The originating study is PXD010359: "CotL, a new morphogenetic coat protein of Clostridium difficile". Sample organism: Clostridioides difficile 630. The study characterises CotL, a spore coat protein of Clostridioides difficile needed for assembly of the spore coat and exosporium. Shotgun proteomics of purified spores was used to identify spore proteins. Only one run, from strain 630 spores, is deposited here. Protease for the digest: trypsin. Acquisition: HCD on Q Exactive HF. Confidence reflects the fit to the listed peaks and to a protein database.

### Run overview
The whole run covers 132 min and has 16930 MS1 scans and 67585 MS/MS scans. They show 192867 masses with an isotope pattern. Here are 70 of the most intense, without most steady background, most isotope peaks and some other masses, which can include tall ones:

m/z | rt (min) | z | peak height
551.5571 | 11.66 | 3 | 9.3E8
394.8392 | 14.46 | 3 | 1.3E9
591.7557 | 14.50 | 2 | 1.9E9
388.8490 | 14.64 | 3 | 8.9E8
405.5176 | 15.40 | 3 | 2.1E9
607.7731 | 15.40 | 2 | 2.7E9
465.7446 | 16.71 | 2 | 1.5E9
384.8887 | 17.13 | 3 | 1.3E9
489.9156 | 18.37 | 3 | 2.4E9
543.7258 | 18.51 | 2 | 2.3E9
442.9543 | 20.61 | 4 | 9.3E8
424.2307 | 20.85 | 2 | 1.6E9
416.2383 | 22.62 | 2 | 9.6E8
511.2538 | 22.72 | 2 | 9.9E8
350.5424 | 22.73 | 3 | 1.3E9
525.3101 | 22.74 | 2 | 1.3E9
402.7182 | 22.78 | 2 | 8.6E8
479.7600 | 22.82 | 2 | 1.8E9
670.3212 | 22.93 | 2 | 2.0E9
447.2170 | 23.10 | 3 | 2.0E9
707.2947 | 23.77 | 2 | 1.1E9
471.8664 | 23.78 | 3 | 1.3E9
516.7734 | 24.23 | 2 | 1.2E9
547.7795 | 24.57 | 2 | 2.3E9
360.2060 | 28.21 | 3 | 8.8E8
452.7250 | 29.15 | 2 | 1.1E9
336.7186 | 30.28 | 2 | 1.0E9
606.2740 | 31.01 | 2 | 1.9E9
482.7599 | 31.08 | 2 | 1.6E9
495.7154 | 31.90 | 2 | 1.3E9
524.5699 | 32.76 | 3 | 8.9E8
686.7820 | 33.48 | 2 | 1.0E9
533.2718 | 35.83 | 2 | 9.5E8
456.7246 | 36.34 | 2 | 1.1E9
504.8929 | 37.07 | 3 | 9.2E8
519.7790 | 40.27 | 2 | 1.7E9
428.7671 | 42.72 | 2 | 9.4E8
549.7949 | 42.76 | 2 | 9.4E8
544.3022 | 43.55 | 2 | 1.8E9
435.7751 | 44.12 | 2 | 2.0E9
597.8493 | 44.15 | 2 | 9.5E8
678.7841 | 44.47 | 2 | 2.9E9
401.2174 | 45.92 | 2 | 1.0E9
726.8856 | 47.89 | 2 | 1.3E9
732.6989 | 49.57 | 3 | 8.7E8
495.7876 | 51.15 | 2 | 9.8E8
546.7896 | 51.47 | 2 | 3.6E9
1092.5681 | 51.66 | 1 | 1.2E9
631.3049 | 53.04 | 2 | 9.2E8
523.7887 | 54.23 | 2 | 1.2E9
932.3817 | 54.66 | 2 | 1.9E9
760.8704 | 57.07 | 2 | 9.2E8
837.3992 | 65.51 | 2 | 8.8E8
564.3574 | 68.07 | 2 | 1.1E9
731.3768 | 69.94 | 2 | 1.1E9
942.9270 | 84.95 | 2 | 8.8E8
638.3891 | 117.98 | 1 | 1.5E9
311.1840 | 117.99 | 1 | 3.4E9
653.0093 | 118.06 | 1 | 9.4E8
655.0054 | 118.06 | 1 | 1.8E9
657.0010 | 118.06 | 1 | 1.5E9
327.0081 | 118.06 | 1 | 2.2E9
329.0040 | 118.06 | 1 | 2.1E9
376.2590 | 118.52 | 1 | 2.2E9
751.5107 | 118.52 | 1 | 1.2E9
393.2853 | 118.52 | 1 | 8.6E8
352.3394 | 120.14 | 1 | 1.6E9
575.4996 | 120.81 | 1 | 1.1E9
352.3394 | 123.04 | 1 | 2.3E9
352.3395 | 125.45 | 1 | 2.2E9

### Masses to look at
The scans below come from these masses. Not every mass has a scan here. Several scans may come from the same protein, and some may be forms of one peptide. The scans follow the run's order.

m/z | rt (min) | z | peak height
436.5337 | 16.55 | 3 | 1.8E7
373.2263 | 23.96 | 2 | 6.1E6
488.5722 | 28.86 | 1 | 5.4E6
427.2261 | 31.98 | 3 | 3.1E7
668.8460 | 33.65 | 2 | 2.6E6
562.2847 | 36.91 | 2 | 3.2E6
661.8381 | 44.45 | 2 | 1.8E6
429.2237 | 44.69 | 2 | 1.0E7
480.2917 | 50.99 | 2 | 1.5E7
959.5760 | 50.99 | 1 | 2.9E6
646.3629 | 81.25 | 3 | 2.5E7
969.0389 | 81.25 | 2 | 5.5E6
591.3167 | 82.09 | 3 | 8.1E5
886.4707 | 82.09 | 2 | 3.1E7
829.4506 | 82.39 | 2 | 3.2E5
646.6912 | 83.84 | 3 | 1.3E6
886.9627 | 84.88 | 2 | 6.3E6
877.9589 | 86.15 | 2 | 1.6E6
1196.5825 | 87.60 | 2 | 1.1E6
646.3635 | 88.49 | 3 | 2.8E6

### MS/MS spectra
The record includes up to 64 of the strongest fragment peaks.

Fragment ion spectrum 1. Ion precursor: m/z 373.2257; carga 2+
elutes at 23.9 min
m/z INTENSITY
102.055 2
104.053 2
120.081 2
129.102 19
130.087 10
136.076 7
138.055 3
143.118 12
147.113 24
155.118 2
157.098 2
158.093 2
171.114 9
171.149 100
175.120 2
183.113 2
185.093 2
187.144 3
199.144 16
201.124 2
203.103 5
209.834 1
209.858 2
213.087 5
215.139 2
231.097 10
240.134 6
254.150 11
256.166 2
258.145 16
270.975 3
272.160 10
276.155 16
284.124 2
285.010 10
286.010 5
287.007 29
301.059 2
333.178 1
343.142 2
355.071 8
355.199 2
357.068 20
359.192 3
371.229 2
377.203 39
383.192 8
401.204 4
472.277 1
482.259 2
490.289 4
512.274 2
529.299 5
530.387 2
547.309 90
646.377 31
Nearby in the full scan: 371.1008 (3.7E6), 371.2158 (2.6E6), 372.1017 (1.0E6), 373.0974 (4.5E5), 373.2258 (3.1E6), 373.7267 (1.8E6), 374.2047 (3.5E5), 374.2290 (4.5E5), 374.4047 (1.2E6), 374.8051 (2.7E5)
Ions assigned:
102.06,immonium E
129.10,y1-H2O
130.09,y1-NH3
143.12,internal GI-CO
147.11,y1
157.10,internal VG
171.11,internal GI
171.15,a2
187.14,internal IT-CO
199.14,b2
203.10,internal TE-CO
213.09,internal TE-H2O
215.14,internal IT
231.10,internal TE
254.15,internal GIT-H2O
256.17,b3
258.15,y2-H2O
272.16,internal GIT
276.16,y2
359.19,y3-H2O
371.23,internal VGIT
377.20,y3
401.20,internal GITE
472.28,y4-H2O
490.29,y4
529.30,y5-H2O
547.31,y5
646.38,y6
Best candidate: VVGITEK
Match confidence: 50%
Other contenders: VVGLTEK (50%)
Leucine and isoleucine cannot be told apart here.
Source protein: Serine hydroxymethyltransferase (glyA, Q183G0)

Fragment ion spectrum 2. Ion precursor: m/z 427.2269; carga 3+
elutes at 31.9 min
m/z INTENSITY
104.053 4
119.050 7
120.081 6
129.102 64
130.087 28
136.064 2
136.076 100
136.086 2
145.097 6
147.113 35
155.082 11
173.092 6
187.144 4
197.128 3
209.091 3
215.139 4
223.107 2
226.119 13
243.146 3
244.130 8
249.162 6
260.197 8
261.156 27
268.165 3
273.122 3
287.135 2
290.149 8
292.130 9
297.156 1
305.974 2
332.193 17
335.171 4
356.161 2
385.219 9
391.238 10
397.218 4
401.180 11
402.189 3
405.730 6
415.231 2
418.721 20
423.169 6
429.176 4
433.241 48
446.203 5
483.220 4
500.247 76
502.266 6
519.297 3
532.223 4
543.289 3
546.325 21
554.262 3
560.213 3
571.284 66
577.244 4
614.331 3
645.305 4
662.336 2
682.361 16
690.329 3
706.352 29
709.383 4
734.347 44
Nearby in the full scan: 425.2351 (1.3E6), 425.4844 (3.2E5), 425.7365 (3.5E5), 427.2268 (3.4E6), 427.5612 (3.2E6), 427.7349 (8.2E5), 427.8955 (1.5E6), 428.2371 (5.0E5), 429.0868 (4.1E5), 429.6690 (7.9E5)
Ions assigned:
129.10,y1-H2O
130.09,y1-NH3
136.08,immonium Y
145.10,internal TA-CO
147.11,y1
155.08,internal TA-H2O
173.09,internal TA
187.14,internal IT-CO
197.13,internal IT-H2O
215.14,internal IT
243.15,y2-H2O
244.13,y2-NH3
261.16,y2
287.14,internal TAN
332.19,y3
385.22,b3
415.23,y4-H2O
433.24,y4
483.22,b4-NH3
500.25,b4
543.29,a5
546.33,y5
554.26,b5-NH3
571.28,b5
706.35,a6
709.38,y6
734.35,b6
Best candidate: RLDDAYITANK
Match confidence: 99%
Source protein: Serine hydroxymethyltransferase (glyA, Q183G0)

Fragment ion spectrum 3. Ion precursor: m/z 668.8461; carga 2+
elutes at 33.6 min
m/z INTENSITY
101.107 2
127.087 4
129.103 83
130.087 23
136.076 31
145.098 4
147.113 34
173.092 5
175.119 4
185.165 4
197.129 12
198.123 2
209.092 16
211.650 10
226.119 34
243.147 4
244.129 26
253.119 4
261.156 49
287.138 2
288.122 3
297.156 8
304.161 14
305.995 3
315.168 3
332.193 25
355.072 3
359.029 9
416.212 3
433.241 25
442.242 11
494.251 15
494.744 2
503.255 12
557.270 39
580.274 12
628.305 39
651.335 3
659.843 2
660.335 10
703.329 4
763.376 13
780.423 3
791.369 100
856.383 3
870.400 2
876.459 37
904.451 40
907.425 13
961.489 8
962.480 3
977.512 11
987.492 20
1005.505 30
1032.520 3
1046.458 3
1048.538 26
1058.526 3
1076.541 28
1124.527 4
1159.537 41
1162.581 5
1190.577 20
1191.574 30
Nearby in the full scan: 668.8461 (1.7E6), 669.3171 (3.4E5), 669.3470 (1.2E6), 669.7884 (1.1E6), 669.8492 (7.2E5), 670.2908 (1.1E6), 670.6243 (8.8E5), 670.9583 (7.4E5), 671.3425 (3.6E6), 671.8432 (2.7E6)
Ions assigned:
101.11,immonium K
129.10,y1-H2O
130.09,y1-NH3
136.08,immonium Y
145.10,internal TA-CO
147.11,y1
173.09,internal TA
243.15,y2-H2O
244.13,y2-NH3
261.16,y2
287.14,internal TAN
315.17,y3-NH3
332.19,y3
416.21,y4-NH3
433.24,y4
442.24,b3
494.25,b8-H2O^2
494.74,b8-NH3^2
503.26,b8^2
557.27,b4
628.31,b5
659.84,precursor-H2O^2
660.34,precursor-NH3^2
763.38,a6
780.42,y7
791.37,b6
876.46,a7
904.45,b7
977.51,a8
987.49,b8-H2O
1005.51,b8
1048.54,a9
1058.53,b9-H2O
1076.54,b9
1162.58,a10
1190.58,b10
Best candidate: (+57.02)-RLDDAYITANK
Match confidence: 45%
Other contenders: RLD(+57.02)DAYITANK (15%)
These differ only in where the modification sits.
Source protein: Serine hydroxymethyltransferase (glyA, Q183G0), if the peptide is right

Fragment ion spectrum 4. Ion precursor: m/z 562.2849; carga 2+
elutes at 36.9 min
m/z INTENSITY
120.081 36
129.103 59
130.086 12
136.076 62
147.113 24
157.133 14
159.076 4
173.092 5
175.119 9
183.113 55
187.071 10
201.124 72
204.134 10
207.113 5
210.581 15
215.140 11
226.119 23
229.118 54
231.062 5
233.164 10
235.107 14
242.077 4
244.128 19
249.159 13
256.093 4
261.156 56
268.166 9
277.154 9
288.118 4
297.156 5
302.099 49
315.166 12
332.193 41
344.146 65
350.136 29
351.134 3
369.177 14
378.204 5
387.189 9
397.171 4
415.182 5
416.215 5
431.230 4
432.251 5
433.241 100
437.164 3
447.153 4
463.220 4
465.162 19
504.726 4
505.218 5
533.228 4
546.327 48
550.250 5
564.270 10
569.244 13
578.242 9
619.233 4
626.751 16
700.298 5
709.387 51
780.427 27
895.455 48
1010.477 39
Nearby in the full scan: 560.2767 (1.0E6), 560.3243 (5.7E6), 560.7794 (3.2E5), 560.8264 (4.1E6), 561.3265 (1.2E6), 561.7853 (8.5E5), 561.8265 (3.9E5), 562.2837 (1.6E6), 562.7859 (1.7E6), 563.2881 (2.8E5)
Against scan 2, the neutral mass is about 156.10 Da lighter. Shared peaks include scan 2's y1, y2, y3, y4, y5 and y6. Moved by the same mass: that scan's b3 to 229.12 (b2 here), b4 to 344.15 (b3 here), b5 to 415.18 (b4 here), b6 to 578.24 (b5 here).
Ions assigned:
129.10,y1-H2O
130.09,y1-NH3
136.08,immonium Y
147.11,y1
159.08,internal DA-CO
173.09,internal TA
187.07,internal DA
201.12,a2
207.11,internal AY-CO
215.14,internal IT
229.12,b2
231.06,internal DD
235.11,internal AY
244.13,y2-NH3
249.16,internal YI-CO
261.16,y2
277.15,internal YI
302.10,internal DDA
315.17,y3-NH3
332.19,y3
344.15,b3
350.14,internal DAY
378.20,internal YIT
387.19,a4
397.17,b4-H2O
415.18,b4
416.22,y4-NH3
433.24,y4
463.22,internal DAYI
465.16,internal DDAY
546.33,y5
550.25,a5
578.24,b5
709.39,y6
780.43,y7
895.46,y8
1010.48,y9
Best candidate: LDDAYITANK
Match confidence: 99%
Source protein: Serine hydroxymethyltransferase (glyA, Q183G0)

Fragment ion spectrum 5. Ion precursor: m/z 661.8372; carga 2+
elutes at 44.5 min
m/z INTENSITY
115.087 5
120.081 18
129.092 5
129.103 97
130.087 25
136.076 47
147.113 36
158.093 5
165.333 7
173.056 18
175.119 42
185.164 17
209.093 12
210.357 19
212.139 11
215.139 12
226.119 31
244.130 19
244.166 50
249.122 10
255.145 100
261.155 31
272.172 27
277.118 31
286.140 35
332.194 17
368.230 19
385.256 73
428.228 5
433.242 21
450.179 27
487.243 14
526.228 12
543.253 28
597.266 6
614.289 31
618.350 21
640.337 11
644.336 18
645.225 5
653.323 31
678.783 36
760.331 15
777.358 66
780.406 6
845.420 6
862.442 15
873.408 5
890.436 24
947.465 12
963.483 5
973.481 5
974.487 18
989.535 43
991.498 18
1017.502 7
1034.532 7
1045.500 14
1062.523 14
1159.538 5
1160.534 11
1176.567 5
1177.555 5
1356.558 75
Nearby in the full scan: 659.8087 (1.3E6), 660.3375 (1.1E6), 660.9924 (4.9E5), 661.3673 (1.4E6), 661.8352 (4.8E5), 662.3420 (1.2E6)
Compared with scan 2, this peptide measures about 43.00 Da heavier. Shared peaks include that scan's y1, y2, y3 and y4. Shifted by that mass: that scan's b3 to 428.23, b4 to 543.25, b5 to 614.29, b6 to 777.36.
Ions assigned:
129.10,y1-H2O
130.09,y1-NH3
136.08,immonium Y
147.11,y1
244.13,y2-NH3
261.16,y2
332.19,y3
428.23,b3
433.24,y4
487.24,b8-H2O^2
526.23,b4-NH3
543.25,b4
597.27,b5-NH3
614.29,b5
653.32,precursor-NH3^2
760.33,b6-NH3
777.36,b6
862.44,a7
873.41,b7-NH3
890.44,b7
973.48,b8-H2O
1034.53,a9
1045.50,b9-NH3
1062.52,b9
1159.54,b10-NH3
1176.57,b10
Best candidate: (+43.01)-RLDDAYITANK
Match confidence: 65%
Source protein: Serine hydroxymethyltransferase (glyA, Q183G0), if the peptide is right

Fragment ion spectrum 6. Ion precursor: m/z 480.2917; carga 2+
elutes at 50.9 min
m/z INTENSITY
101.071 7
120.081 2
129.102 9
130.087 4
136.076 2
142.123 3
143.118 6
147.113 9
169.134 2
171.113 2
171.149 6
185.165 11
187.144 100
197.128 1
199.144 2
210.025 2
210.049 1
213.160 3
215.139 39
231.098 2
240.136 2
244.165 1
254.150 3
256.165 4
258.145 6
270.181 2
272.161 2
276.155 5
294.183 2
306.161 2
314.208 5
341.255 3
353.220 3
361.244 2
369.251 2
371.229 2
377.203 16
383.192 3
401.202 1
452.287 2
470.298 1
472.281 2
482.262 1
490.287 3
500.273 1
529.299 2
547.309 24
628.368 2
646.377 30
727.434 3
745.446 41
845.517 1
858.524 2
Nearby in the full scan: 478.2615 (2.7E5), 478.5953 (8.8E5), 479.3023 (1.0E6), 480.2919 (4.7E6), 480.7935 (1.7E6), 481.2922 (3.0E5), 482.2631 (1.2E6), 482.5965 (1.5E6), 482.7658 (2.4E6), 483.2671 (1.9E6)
Ions assigned:
129.10,y1-H2O
130.09,y1-NH3
143.12,internal GL-CO
147.11,y1
171.11,internal GL
171.15,internal VV-CO
185.17,internal LV-CO
187.14,a2
197.13,b2-H2O
199.14,internal VV
213.16,internal LV
215.14,b2
231.10,internal TE
254.15,internal GLT-H2O
256.17,internal VVG
258.15,y2-H2O
270.18,internal VGL
272.16,internal GLT
276.16,y2
314.21,b3
369.25,internal LVVG
371.23,internal VGLT
377.20,y3
401.20,internal GLTE
452.29,b5-H2O
470.30,b5
472.28,y4-H2O
490.29,y4
529.30,y5-H2O
547.31,y5
628.37,y6-H2O
646.38,y6
727.43,y7-H2O
745.45,y7
858.52,y8
Best candidate: TLVVGLTEK
Match confidence: 99%
Source protein: Serine hydroxymethyltransferase (glyA, Q183G0)

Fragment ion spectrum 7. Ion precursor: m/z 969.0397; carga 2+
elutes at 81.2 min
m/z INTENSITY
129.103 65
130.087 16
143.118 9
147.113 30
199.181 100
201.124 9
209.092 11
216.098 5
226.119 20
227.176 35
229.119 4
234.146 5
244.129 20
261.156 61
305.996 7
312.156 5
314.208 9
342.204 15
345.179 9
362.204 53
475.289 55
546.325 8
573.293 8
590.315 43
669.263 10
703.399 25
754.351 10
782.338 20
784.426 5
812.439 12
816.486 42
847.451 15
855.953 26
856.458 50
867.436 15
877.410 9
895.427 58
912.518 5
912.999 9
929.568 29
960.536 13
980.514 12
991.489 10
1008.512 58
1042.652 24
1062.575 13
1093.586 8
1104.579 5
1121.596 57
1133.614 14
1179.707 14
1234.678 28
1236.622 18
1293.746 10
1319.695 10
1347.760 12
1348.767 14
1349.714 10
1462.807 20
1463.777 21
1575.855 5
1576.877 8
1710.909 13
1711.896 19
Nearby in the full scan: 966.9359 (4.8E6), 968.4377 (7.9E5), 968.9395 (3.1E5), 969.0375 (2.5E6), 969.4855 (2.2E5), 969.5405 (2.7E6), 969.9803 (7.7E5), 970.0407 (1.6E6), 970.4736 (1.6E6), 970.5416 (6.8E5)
Ions assigned:
129.10,y1-H2O
130.09,y1-NH3
147.11,y1
199.18,a2
201.12,internal IS
216.10,internal TN
227.18,b2
229.12,internal LD
244.13,y2-NH3
261.16,y2
314.21,b3
342.20,internal LLD
345.18,y3-NH3
362.20,y3
475.29,y4
573.29,y5-NH3
590.32,y5
703.40,y6
812.44,y15^2
816.49,y7
855.95,y16^2
856.46,y16^2 M+1
867.44,a9
877.41,b9-H2O
895.43,b9
929.57,y8
980.51,a10
991.49,b10-NH3
1008.51,b10
1042.65,y9
1104.58,b11-NH3
1121.60,b11
1179.71,y10
1234.68,b12
1293.75,y11
1347.76,b13
1348.77,b13 M+1
1710.91,y16
Best candidate: LISGGTDNHLILLDLTNK
Match confidence: 99%
Source protein: Serine hydroxymethyltransferase (glyA, Q183G0)
Probable co-eluting peptide: AFGGADTWATSNTIAAGISK, charge 2, m/z 969.98; its peaks: y2 234.15, y6 546.33, y11 1062.58, y12 1133.61, y13 1319.70

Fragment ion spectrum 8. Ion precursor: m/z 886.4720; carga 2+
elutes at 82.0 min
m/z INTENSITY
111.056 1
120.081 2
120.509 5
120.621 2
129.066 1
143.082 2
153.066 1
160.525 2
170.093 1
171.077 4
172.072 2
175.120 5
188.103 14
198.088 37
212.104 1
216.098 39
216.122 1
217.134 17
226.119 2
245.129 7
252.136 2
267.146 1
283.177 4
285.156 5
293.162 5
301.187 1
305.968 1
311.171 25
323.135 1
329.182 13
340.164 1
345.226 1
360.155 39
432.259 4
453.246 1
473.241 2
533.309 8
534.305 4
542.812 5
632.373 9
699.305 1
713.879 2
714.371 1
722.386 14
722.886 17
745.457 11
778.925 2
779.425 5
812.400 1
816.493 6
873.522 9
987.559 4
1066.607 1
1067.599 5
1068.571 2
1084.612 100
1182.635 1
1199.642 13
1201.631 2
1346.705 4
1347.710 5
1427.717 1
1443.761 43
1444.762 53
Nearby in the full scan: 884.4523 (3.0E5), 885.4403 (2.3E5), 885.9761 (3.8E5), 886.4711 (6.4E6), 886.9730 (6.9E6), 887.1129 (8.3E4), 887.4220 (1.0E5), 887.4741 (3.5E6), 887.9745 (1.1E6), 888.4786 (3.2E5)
Ions assigned:
120.08,immonium F
129.07,internal GA
172.07,internal NG
175.12,y1
188.10,a2
198.09,b2-H2O
212.10,internal PN
216.10,b2
217.13,internal PF-CO
245.13,internal PF
301.19,a3
311.17,b3-H2O
329.18,b3
340.16,internal PNGA
345.23,y3
360.16,internal PFD
432.26,y4
453.25,internal PNGAL
473.24,internal IPFD
533.31,y5
542.81,y11^2
632.37,y6
713.88,y14-NH3^2
722.39,y14^2
722.89,y14^2 M+1
745.46,y7
778.93,y15^2
816.49,y8
873.52,y9
987.56,y10
1066.61,y11-H2O
1084.61,y11
1199.64,y12
1346.71,y13
1347.71,y13 M+1
1427.72,b14
1443.76,y14
1444.76,y14 M+1
Best candidate: NTIPFDPNGALVTSGIR
Match confidence: 99%
Source protein: Serine hydroxymethyltransferase (glyA, Q183G0)

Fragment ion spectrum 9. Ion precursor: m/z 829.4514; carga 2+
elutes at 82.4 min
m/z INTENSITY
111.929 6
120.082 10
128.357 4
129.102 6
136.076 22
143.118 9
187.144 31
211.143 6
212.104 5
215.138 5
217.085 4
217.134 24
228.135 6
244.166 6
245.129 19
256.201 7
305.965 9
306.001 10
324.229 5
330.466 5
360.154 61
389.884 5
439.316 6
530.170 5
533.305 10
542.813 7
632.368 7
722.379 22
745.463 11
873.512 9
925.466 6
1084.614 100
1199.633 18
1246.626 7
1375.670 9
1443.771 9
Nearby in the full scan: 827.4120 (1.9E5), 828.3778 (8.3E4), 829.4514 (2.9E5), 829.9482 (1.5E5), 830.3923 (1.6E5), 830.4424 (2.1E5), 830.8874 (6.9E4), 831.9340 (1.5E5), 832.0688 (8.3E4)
Against scan 8, the neutral mass is about 114.04 Da lighter. Recurring here: that scan's y6, y7, y9, y11, y11^2, y12, y14 and y14^2. Shifted by that mass: scan 8's b3 to 215.14 (b2 here).
Ions assigned:
120.08,immonium F
187.14,a2
211.14,internal IP
212.10,internal PN
215.14,b2
217.13,internal PF-CO
245.13,internal PF
360.15,internal PFD
533.31,y5
542.81,y11^2
632.37,y6
722.38,y14^2
745.46,y7
873.51,y9
1084.61,y11
1199.63,y12
1443.77,y14
Best candidate: TIPFDPNGALVTSGIR
Match confidence: 90%
Source protein: Serine hydroxymethyltransferase (glyA, Q183G0)

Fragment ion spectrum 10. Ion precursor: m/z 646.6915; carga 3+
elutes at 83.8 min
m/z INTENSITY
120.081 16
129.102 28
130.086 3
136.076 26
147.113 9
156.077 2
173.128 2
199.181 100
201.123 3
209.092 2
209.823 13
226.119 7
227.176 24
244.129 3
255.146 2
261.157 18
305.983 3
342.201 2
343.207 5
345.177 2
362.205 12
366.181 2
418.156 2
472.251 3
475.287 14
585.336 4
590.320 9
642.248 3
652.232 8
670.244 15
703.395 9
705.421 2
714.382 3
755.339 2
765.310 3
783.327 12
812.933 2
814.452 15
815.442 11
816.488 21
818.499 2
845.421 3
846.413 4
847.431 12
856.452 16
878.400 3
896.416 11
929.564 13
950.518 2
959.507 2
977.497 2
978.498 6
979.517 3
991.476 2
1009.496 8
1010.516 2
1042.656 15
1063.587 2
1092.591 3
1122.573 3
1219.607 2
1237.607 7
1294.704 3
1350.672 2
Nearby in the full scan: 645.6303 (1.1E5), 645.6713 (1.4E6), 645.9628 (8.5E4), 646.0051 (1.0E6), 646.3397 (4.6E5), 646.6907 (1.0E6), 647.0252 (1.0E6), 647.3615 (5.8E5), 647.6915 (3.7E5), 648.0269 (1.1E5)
Relative to scan 7, this peptide measures about 0.99 Da heavier. The peaks in common include that scan's y2, y3, y4, y5, y6, y7, y8 and y9. Shifted by that mass, divided by the ion's charge: scan 7's b9 to 896.42, b10 to 1009.50, b11 to 1122.57, y15^2 to 812.93, y16^2 to 856.45.
Ions assigned:
129.10,y1-H2O
130.09,y1-NH3
147.11,y1
173.13,internal IS-CO
199.18,a2
201.12,internal IS
227.18,b2
244.13,y2-NH3
261.16,y2
342.20,internal LLD
345.18,y3-NH3
362.21,y3
366.18,internal N(+0.98)HL
475.29,y4
590.32,y5
703.40,y6
812.93,y15^2
816.49,y7
847.43,y16-H2O^2
856.45,y16^2
878.40,b9-H2O
896.42,b9
929.56,y8
991.48,b10-H2O
1009.50,b10
1042.66,y9
1122.57,b11
Best candidate: LISGGTDN(+0.98)HLILLDLTNK
Match confidence: 90%
Source protein: Serine hydroxymethyltransferase (glyA, Q183G0)

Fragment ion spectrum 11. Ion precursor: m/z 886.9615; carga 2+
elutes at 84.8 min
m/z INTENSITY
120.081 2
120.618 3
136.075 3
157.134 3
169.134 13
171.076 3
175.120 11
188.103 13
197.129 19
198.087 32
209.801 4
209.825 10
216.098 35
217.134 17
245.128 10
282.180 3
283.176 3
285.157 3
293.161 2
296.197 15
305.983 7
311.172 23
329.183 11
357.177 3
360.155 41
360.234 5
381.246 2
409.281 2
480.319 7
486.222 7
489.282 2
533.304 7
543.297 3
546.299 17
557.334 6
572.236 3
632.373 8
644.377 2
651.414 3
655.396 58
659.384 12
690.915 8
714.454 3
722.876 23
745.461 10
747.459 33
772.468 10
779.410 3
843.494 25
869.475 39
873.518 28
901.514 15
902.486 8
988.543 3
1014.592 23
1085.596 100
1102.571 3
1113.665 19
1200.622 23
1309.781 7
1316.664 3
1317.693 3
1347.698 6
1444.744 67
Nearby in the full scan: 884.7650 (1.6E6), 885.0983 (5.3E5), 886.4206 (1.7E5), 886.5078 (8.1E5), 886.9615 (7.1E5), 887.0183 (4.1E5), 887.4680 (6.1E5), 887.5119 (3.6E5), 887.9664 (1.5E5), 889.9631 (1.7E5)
Relative to scan 8, this peptide measures about 0.98 Da heavier. Shared peaks include that scan's b2, b3, y1, y5, y6, y7 and y9. Shifted by that mass, divided by the ion's charge: scan 8's y10 to 988.54, y11 to 1085.60, y11^2 to 543.30, y12 to 1200.62, y13 to 1347.70.
Ions assigned:
120.08,immonium F
175.12,y1
188.10,a2
198.09,b2-H2O
216.10,b2
217.13,internal PF-CO
245.13,internal PF
311.17,b3-H2O
329.18,b3
357.18,internal N(+0.98)GAL
360.16,internal PFD
533.30,y5
543.30,y11^2
572.24,internal PFDPN(+0.98)
632.37,y6
722.88,y14^2
745.46,y7
779.41,y15^2
873.52,y9
988.54,y10
1085.60,y11
1200.62,y12
1347.70,y13
1444.74,y14
Best candidate: NTIPFDPN(+0.98)GALVTSGIR
Match confidence: 99%
Source protein: Serine hydroxymethyltransferase (glyA, Q183G0)

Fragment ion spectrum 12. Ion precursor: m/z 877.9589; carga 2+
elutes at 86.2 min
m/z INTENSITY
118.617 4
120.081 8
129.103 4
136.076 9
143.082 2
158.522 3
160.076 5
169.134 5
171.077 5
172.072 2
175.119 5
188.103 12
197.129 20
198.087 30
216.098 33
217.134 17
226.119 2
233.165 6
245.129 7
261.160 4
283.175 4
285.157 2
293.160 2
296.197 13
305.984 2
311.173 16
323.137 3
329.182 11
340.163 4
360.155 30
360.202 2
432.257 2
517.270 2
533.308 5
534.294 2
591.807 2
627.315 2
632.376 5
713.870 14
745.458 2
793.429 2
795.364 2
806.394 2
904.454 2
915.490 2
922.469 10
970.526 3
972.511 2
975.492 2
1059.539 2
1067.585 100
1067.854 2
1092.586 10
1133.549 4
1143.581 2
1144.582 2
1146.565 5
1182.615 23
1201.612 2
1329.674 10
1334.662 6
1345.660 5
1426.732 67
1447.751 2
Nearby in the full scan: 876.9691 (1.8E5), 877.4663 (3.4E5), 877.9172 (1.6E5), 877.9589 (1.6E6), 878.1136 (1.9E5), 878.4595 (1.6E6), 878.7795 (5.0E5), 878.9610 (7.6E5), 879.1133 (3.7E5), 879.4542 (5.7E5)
Against scan 8, the neutral mass is about 17.03 Da lighter. Recurring here: that scan's b2, b3, y1, y4, y5, y6 and y7. Shifted by that mass, divided by the ion's charge: scan 8's y10 to 970.53, y11 to 1067.59, y11^2 to 534.29, y12 to 1182.62, y13 to 1329.67.
Ions assigned:
120.08,immonium F
175.12,y1
188.10,a2
198.09,b2-H2O
216.10,b2
217.13,internal PF-CO
245.13,internal PF
311.17,b3-H2O
323.14,internal PN(-17.03)GA
329.18,b3
360.16,internal PFD
432.26,y4
533.31,y5
534.29,y11^2
591.81,y12^2
632.38,y6
713.87,y14^2
745.46,y7
970.53,y10
1067.59,y11
1182.62,y12
1329.67,y13
1426.73,y14
Best candidate: NTIPFDPN(-17.03)GALVTSGIR
Match confidence: 70%
Source protein: Serine hydroxymethyltransferase (glyA, Q183G0), if the peptide is right

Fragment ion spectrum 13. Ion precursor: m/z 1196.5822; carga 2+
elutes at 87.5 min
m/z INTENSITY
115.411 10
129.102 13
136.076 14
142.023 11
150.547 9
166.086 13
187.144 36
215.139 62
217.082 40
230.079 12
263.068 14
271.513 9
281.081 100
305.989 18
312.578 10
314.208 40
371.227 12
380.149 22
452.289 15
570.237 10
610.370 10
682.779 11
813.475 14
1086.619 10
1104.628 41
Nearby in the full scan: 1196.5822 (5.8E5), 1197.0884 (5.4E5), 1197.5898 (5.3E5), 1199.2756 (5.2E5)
Ions assigned:
136.08,immonium Y
187.14,a2
215.14,b2
217.08,y2-CH4SO
263.07,y2-H2O
281.08,y2
314.21,b3
371.23,internal VGLT
380.15,y3
452.29,b5-H2O
813.48,b8
1086.62,b10-H2O
1104.63,b10
Best candidate: TLVVGLTEKYPLYEEYNVM(+15.99)D
Match confidence: 90%
Source protein: Serine hydroxymethyltransferase (glyA, Q183G0)

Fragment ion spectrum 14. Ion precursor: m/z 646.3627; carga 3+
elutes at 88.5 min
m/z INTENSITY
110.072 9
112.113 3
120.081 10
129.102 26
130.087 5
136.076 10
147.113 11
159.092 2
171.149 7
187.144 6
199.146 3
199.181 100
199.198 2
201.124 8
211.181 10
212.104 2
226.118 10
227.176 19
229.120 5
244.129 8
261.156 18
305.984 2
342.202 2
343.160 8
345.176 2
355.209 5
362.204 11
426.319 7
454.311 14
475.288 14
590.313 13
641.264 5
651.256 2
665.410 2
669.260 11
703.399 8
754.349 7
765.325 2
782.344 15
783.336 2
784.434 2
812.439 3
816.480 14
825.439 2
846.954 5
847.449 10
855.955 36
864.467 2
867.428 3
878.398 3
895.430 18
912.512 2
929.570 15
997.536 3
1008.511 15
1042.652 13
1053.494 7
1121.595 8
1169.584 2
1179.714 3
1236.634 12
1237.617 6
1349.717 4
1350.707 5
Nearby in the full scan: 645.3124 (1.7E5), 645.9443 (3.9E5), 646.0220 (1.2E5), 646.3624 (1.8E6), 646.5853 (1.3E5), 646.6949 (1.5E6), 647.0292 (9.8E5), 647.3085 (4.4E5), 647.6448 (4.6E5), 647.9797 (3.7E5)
Same neutral mass as scan 7, in a different charge state, but 7 min later. Shared peaks include scan 7's y5, y6, y7, y8, y9, y10, y15^2 and y16^2.
Ions assigned:
110.07,immonium H
129.10,y1-H2O
130.09,y1-NH3
147.11,y1
199.18,a2
201.12,internal IS
227.18,b2
229.12,internal LD
244.13,y2-NH3
261.16,y2
342.20,internal LLD
345.18,y3-NH3
362.20,y3
475.29,y4
590.31,y5
703.40,y6
812.44,y15^2
816.48,y7
846.95,y16-H2O^2
847.45,y16-NH3^2
855.96,y16^2
867.43,a9
878.40,b9-NH3
895.43,b9
929.57,y8
1008.51,b10
1042.65,y9
1121.60,b11
1179.71,y10
Best candidate: LISGGTDNHLILLDLTNK
Match confidence: 99%
Source protein: Serine hydroxymethyltransferase (glyA, Q183G0)

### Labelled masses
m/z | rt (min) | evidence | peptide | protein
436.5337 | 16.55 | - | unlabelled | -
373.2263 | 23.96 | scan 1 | VVGITEK (I or L uncertain) | glyA
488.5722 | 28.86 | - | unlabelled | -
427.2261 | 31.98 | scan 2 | RLDDAYITANK | glyA
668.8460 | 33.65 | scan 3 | (+57.02)-RLDDAYITANK (only a guess) | glyA, if the peptide is right
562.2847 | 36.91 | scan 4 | LDDAYITANK | glyA
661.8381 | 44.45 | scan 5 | (+43.01)-RLDDAYITANK (uncertain) | glyA, if the peptide is right
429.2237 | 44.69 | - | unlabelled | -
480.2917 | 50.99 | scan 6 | TLVVGLTEK | glyA
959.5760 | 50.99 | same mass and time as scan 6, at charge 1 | TLVVGLTEK | glyA
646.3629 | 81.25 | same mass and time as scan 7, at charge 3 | LISGGTDNHLILLDLTNK | glyA
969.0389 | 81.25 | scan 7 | LISGGTDNHLILLDLTNK | glyA
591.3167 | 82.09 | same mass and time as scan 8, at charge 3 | NTIPFDPNGALVTSGIR | glyA
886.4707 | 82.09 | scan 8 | NTIPFDPNGALVTSGIR | glyA
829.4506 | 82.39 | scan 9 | TIPFDPNGALVTSGIR | glyA
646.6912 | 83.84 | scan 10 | LISGGTDN(+0.98)HLILLDLTNK | glyA
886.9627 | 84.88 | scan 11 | NTIPFDPN(+0.98)GALVTSGIR | glyA
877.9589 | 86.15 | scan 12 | NTIPFDPN(-17.03)GALVTSGIR (uncertain) | glyA, if the peptide is right
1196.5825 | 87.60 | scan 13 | TLVVGLTEKYPLYEEYNVM(+15.99)D | glyA
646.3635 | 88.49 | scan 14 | LISGGTDNHLILLDLTNK | glyA

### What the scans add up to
- Scans 1, 2, 4, 6, 7, 8, 9, 10, 11, 13 and 14: 8 peptides of Serine hydroxymethyltransferase (glyA, Q183G0). These scans cover residues 304-321, 331-358 and 395-414 of its 414 residues. Scans 3, 5 and 12 may belong here too.